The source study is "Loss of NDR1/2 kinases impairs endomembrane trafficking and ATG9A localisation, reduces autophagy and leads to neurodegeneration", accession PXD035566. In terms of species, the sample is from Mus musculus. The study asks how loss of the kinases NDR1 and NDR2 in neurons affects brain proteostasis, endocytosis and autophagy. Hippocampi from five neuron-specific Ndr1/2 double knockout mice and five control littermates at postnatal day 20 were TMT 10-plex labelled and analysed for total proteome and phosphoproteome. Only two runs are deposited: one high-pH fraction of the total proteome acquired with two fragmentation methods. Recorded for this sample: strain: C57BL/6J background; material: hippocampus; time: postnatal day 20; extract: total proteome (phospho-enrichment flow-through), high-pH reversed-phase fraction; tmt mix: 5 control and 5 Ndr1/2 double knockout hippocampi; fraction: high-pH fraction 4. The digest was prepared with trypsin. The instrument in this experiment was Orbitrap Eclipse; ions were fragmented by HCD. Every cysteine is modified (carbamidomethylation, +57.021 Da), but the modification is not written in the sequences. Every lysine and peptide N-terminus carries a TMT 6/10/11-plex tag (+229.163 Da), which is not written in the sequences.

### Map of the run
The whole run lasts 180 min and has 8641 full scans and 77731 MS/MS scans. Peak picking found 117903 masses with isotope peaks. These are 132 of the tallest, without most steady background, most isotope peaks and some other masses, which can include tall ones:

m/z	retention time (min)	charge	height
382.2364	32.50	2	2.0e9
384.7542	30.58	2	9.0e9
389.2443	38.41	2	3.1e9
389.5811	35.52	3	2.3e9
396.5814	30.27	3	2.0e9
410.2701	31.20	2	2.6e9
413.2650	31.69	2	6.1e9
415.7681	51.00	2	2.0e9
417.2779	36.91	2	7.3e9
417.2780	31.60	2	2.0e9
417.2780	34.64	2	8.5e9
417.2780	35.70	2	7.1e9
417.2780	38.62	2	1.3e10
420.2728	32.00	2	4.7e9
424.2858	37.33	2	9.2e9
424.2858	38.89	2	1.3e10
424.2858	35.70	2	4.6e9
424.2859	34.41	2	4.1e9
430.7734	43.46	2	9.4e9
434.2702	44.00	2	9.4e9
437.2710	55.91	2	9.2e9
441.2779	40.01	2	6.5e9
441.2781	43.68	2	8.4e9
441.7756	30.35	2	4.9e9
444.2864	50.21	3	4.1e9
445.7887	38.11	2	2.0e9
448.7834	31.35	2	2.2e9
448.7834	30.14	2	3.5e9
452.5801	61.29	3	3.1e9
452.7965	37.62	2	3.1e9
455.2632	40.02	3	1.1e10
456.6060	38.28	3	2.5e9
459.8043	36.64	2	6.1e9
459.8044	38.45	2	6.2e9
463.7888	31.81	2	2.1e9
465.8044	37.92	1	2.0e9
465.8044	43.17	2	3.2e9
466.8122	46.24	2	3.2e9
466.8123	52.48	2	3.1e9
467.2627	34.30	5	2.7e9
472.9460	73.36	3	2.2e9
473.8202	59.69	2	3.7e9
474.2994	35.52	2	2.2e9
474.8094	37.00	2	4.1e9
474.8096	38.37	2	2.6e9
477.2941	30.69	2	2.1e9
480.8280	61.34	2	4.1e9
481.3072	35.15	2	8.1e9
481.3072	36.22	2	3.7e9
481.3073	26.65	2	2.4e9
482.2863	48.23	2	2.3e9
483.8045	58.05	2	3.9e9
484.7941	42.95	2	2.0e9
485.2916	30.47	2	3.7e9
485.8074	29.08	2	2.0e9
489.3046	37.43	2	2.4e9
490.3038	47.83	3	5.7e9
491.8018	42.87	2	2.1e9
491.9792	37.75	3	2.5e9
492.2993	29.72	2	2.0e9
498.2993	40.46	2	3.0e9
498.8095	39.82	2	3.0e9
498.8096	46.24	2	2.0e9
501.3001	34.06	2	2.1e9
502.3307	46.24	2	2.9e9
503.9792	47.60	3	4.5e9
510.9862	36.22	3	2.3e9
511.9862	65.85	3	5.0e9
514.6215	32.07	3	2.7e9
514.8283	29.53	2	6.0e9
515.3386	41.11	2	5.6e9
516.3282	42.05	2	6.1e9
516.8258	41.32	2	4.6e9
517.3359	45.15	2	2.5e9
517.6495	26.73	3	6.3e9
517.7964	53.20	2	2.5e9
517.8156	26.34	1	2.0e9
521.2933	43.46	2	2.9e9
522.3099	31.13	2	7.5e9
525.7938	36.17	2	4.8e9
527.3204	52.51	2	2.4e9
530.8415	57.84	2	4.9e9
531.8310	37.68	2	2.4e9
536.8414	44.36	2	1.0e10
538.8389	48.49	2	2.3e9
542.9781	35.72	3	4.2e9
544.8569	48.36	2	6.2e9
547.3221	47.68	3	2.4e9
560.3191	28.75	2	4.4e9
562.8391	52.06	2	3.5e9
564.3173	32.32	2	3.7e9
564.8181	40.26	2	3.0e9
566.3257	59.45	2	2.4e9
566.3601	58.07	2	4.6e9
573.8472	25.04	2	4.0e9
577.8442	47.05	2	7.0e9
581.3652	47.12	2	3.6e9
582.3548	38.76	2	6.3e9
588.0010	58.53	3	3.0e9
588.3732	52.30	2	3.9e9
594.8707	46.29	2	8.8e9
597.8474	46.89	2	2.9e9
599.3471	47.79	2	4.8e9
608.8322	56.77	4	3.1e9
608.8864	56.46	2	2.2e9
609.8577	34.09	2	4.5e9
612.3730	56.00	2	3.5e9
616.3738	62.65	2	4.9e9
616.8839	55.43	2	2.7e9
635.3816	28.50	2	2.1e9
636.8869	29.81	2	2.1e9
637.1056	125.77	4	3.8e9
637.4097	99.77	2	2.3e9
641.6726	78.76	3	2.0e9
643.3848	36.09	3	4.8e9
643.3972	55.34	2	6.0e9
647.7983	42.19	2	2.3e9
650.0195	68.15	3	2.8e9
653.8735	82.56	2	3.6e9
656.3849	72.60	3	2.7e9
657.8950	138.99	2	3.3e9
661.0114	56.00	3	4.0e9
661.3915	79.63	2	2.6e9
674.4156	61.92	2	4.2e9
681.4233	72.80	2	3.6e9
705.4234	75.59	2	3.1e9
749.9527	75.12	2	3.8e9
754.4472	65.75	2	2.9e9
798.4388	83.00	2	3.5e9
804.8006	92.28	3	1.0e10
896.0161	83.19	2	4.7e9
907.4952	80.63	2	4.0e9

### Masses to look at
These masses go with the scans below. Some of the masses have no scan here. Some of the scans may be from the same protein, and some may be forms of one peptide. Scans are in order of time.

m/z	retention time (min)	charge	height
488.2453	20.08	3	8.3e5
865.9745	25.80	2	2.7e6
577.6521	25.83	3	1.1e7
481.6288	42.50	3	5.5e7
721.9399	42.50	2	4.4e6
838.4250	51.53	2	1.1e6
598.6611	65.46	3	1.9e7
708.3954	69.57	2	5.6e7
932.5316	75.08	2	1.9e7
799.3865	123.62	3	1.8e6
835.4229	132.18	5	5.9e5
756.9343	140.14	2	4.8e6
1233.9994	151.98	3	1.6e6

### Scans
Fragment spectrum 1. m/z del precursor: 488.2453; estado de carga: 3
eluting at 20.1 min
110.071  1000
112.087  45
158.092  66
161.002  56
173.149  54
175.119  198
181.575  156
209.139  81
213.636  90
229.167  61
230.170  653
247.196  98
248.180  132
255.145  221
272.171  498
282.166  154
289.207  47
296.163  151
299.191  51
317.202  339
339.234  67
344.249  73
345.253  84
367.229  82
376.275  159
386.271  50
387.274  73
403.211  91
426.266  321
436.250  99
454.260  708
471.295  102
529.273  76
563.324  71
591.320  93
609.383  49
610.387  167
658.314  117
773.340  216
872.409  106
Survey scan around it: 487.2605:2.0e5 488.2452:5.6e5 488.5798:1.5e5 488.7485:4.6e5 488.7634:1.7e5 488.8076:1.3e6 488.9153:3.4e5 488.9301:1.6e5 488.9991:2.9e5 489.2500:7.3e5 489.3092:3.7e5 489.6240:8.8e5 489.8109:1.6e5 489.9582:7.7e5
Peak identities: y1 175.12, y2 272.17, y4 529.27, y5 658.31, y6 773.34, y7 872.41, b1 317.20, b2 454.26, b3 591.32, b3 2+ 296.16, b5 2+ 403.21, y1-NH3 158.09, y2-NH3 255.15, b2-H2O 436.25, a1 289.21, a2 426.27, a3 563.32, H immonium 110.07, R-NH3 immonium 112.09, whole tag 230.17
Interpretation: SHHVDEQEPR
Probability: 0.99
Protein: Rho GTPase-activating protein 39 (Arhgap39, P59281)

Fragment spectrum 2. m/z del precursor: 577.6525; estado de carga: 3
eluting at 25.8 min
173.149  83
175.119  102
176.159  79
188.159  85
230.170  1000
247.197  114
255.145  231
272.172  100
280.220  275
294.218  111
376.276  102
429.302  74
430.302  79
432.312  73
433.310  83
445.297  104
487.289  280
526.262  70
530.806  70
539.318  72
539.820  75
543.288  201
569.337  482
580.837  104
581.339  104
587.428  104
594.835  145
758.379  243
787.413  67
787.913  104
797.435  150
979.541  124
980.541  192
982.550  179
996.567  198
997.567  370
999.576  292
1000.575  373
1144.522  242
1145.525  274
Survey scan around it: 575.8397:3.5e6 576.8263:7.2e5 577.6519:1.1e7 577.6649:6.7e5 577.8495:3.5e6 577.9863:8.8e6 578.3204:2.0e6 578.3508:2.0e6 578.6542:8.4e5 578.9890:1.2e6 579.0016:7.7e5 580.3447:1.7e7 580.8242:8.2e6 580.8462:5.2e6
Peak identities: y1 175.12, y2 272.17, y5 543.29, y7 758.38, y11 1144.52, b1 587.43, b1 2+ 294.22, b5 2+ 487.29, b6 2+ 530.81, b7 2+ 594.84, y2-NH3 255.15, y5-NH3 526.26, whole tag 230.17, y11 isotope 1145.53
Interpretation: KPSSDSQPSSPR
Probability: 0.99
Protein: Rho GTPase-activating protein 39 (Arhgap39, P59281)

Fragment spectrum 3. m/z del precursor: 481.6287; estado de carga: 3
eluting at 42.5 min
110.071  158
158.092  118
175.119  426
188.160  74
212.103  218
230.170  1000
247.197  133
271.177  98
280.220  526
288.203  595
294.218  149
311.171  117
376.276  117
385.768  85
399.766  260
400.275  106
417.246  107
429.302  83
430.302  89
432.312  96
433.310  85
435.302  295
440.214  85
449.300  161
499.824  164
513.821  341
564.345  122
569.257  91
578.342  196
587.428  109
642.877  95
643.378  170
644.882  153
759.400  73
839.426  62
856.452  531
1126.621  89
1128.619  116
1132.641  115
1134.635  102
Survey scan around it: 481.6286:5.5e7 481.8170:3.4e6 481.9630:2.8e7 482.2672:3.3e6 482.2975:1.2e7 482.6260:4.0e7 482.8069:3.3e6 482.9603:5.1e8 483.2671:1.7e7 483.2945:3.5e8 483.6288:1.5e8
Peak identities: y1 175.12, y2 288.20, y3 417.25, y6 759.40, y7 856.45, b1 587.43, b1 2+ 294.22, b3 2+ 399.77, b4 2+ 449.30, b5 2+ 513.82, b6 2+ 578.34, y1-NH3 158.09, y2-NH3 271.18, y7-NH3 839.43, internal-PN 212.10, internal-PNV 311.17, internal-PNVE 440.21, internal-PNVEE 569.26, whole tag 230.17
Interpretation: KPNVEEIR
Probability: 0.99
Protein: Rho GTPase-activating protein 39 (Arhgap39, P59281)

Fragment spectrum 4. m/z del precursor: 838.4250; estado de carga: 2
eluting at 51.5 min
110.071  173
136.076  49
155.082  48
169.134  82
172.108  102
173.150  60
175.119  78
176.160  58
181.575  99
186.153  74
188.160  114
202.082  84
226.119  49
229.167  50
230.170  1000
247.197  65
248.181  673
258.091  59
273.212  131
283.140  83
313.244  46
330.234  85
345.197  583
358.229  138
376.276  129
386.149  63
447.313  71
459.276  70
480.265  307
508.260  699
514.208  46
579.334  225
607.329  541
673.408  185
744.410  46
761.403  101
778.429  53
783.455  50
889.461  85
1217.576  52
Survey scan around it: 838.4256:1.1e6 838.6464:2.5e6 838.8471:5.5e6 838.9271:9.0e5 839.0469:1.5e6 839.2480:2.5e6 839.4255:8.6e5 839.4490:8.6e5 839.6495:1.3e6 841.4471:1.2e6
Peak identities: y1 175.12, y10 1217.58, b1 358.23, b2 459.28, b5 744.41, a1 330.23, whole tag 230.17
Interpretation: QTPTSPCQQLMR
Probability: 0.90
Protein: Rho GTPase-activating protein 39 (Arhgap39, P59281)

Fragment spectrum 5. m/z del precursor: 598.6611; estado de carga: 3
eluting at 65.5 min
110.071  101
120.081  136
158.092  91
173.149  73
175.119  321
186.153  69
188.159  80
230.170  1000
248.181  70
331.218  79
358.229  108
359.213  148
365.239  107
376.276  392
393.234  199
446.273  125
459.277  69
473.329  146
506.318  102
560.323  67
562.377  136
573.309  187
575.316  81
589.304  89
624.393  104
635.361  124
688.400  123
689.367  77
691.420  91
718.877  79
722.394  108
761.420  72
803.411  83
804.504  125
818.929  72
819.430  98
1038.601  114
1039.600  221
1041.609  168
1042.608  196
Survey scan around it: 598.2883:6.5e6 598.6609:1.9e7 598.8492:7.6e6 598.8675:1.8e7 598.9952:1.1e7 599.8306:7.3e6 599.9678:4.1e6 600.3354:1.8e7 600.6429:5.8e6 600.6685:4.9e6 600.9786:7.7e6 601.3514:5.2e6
Peak identities: y1 175.12, y4 446.27, y5 575.32, y6 688.40, y12 2+ 718.88, b1 358.23, b2 459.28, b3 560.32, b4 689.37, b5 803.41, y1-NH3 158.09, F immonium 120.08, whole tag 230.17
Interpretation: QTTENFRLESLAR
Probability: 0.99
Protein: Rho GTPase-activating protein 39 (Arhgap39, P59281)

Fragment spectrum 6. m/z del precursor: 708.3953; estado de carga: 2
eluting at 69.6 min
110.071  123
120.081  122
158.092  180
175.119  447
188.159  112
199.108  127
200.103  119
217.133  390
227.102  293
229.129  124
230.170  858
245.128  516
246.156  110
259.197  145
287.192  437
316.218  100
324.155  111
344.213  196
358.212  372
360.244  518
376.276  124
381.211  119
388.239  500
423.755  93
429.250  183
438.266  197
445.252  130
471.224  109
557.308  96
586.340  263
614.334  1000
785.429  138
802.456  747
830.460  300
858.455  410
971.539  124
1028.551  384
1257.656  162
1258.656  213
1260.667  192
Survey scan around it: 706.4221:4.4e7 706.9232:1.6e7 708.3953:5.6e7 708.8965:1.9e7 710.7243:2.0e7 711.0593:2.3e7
Peak identities: y1 175.12, y2 246.16, y4 445.25, y7 802.46, y9 1028.55, b1 287.19, b2 388.24, b4 614.33, b6 858.46, b7 971.54, y1-NH3 158.09, y2-NH3 229.13, y7-NH3 785.43, a1 259.20, a2 360.24, a4 586.34, a6 830.46, internal-TP 199.11, internal-AQ 200.10, internal-PF-CO 217.13, internal-PE 227.10, internal-PF 245.13, internal-PEP 324.16, internal-PFL 358.21, internal-PFLA 429.25, internal-PEPF 471.22, internal-PFLAQ 557.31, F immonium 120.08, whole tag 230.17
Interpretation: GTPEPFLAQAR
Probability: 0.99
Protein: Rho GTPase-activating protein 39 (Arhgap39, P59281)

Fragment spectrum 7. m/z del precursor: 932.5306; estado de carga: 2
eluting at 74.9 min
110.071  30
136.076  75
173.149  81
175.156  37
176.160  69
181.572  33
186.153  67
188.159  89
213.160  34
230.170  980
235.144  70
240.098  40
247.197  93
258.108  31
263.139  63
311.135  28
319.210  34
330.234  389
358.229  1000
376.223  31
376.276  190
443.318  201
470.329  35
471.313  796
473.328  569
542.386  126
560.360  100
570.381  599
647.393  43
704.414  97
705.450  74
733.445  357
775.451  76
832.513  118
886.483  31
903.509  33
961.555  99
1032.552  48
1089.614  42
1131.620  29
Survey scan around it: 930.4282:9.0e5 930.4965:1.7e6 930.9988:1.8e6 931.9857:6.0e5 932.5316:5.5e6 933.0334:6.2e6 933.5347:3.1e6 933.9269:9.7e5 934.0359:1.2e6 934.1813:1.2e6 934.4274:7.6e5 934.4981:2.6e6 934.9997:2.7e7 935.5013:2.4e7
Peak identities: y1 376.28, y2 473.33, y3 560.36, y4 647.39, y5 704.41, y6 775.45, y7 903.51, y8 1032.55, y9 1131.62, b1 358.23, b2 471.31, b3 570.38, b4 733.45, b5 832.51, b6 961.56, b7 1089.61, y7-NH3 886.48, a1 330.23, a2 443.32, a3 542.39, a4 705.45, internal-LV 213.16, internal-VY-CO 235.14, internal-EQ-H2O 240.10, internal-EQ 258.11, internal-VY 263.14, internal-LVY 376.22, Y immonium 136.08, whole tag 230.17
Interpretation: QLVYVEQAGSSPK
Probability: 0.99
Protein: Rho GTPase-activating protein 39 (Arhgap39, P59281)

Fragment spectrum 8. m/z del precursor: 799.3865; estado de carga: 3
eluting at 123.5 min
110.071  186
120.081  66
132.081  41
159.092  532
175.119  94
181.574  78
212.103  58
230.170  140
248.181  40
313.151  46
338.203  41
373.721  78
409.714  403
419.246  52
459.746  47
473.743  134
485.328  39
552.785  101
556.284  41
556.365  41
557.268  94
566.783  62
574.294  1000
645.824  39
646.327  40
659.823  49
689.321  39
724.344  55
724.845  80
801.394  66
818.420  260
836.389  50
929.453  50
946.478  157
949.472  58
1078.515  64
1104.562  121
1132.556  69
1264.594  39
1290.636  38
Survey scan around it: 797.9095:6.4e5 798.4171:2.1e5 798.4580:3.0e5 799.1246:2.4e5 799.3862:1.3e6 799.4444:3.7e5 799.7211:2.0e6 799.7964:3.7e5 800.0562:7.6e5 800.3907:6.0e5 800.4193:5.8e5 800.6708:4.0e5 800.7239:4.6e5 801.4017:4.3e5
Peak identities: y1 175.12, y5 574.29, y6 689.32, y7 836.39, y8 949.47, y9 1078.52, y10 1264.59, b5 818.42, b5 2+ 409.71, b6 946.48, b6 2+ 473.74, b7 1132.56, b7 2+ 566.78, b8 2+ 659.82, b9 2+ 724.34, y5-H2O 556.28, y5-NH3 557.27, b5-NH3 801.39, b6-NH3 929.45, a7 1104.56, internal-PN 212.10, internal-PNT 313.15, F immonium 120.08, W immonium 159.09, whole tag 230.17, b9 2+ isotope 724.85
Interpretation: RTSEDQWWELFDPNTSR
Probability: 0.99
Protein: Rho GTPase-activating protein 39 (Arhgap39, P59281)

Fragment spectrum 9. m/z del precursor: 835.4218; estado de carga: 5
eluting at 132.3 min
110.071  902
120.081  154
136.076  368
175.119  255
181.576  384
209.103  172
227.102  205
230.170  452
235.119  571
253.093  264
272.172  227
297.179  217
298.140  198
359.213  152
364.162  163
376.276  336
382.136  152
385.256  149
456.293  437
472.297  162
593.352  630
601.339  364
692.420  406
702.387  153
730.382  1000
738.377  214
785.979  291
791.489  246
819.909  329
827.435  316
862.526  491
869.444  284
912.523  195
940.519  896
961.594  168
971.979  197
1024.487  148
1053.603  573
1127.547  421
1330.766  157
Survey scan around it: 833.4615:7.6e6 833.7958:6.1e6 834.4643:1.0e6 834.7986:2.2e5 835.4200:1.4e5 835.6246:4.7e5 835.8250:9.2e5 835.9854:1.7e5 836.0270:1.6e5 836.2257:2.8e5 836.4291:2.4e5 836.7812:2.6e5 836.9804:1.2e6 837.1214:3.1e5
Peak identities: y1 175.12, y2 272.17, y3 385.26, y4 456.29, y5 593.35, y5 2+ 297.18, y6 692.42, y7 791.49, y8 862.53, y9 961.59, b1 359.21, b2 472.30, b3 601.34, b4 730.38, b5 827.44, b6 940.52, b7 1053.60, a4 702.39, a6 912.52, internal-AH 209.10, internal-EP 227.10, internal-PH 235.12, internal-PEA 298.14, internal-PHE 364.16, H immonium 110.07, F immonium 120.08, Y immonium 136.08, whole tag 230.17
Interpretation: ELEEPLIPHEFYEQCIAHYESPEAAVAVVHALPR
Probability: 0.90
Protein: Rho GTPase-activating protein 39 (Arhgap39, P59281)

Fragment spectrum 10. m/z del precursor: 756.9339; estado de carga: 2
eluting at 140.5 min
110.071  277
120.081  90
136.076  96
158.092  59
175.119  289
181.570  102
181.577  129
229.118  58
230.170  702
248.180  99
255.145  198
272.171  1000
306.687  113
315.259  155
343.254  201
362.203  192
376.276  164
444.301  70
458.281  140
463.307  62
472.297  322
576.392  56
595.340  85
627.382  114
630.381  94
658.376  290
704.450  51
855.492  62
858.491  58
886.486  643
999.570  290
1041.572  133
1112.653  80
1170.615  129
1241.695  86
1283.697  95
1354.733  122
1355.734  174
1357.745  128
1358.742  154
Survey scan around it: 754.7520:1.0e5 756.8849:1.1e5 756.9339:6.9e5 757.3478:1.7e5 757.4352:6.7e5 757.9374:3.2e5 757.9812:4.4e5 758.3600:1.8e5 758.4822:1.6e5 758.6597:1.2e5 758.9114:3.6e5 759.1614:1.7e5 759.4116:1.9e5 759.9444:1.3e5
Peak identities: y1 175.12, y2 272.17, y5 627.38, y7 855.49, y8 1041.57, y9 1170.62, b1 343.25, b2 472.30, b3 658.38, b5 886.49, b6 999.57, b7 1112.65, b8 1241.70, y1-NH3 158.09, y2-NH3 255.15, a1 315.26, a2 444.30, a3 630.38, a5 858.49, internal-VE 229.12, whole tag 230.17
Interpretation: LEWVEIIEPR
Probability: 0.99
Protein: Rho GTPase-activating protein 39 (Arhgap39, P59281)

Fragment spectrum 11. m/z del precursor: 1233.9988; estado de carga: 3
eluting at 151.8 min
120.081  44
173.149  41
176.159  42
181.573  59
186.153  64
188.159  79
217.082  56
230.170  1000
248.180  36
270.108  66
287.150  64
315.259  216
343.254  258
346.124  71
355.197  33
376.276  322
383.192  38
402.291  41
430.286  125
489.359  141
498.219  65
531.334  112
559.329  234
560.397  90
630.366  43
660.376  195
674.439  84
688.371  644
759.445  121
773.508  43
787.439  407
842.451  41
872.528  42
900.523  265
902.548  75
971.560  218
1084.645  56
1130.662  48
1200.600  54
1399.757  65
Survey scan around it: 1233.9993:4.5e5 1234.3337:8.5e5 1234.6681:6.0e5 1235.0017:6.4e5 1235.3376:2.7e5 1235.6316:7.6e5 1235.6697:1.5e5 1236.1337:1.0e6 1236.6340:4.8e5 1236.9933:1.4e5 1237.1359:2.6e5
Peak identities: y1 376.28, y2 489.36, y3 560.40, y4 674.44, y5 773.51, y6 902.55, y8 1130.66, y11 1399.76, b1 343.25, b2 430.29, b3 559.33, b4 688.37, b5 787.44, b6 900.52, b7 971.56, b8 1084.65, a1 315.26, a2 402.29, a3 531.33, a4 660.38, a5 759.45, a6 872.53, internal-SE 217.08, internal-PGD 270.11, internal-SEE 346.12, internal-PGDI 383.19, internal-PGDID 498.22, F immonium 120.08, whole tag 230.17
Interpretation: LSEEVLALNGDQTEGIFRVPGDIDEVNALK
Probability: 0.99
Protein: Rho GTPase-activating protein 39 (Arhgap39, P59281)

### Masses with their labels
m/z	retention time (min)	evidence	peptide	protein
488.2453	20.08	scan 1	SHHVDEQEPR	Arhgap39
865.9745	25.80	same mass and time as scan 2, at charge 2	KPSSDSQPSSPR	Arhgap39
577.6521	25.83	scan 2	KPSSDSQPSSPR	Arhgap39
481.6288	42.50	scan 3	KPNVEEIR	Arhgap39
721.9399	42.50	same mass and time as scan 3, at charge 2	KPNVEEIR	Arhgap39
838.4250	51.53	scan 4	QTPTSPCQQLMR	Arhgap39
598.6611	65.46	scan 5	QTTENFRLESLAR	Arhgap39
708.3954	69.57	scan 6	GTPEPFLAQAR	Arhgap39
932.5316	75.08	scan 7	QLVYVEQAGSSPK	Arhgap39
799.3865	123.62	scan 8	RTSEDQWWELFDPNTSR	Arhgap39
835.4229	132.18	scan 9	ELEEPLIPHEFYEQCIAHYESPEAAVAVVHALPR	Arhgap39
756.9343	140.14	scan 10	LEWVEIIEPR	Arhgap39
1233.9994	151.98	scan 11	LSEEVLALNGDQTEGIFRVPGDIDEVNALK	Arhgap39

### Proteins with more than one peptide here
- Scans 1, 2, 3, 4, 5, 6, 7, 8, 9, 10 and 11: 11 peptides of Rho GTPase-activating protein 39 (Arhgap39, P59281). These scans cover residues 11-20, 28-37, 63-79, 290-301, 358-369, 393-405, 541-551, 784-796, 893-900, 939-968 and 996-1029 of its 1107 residues.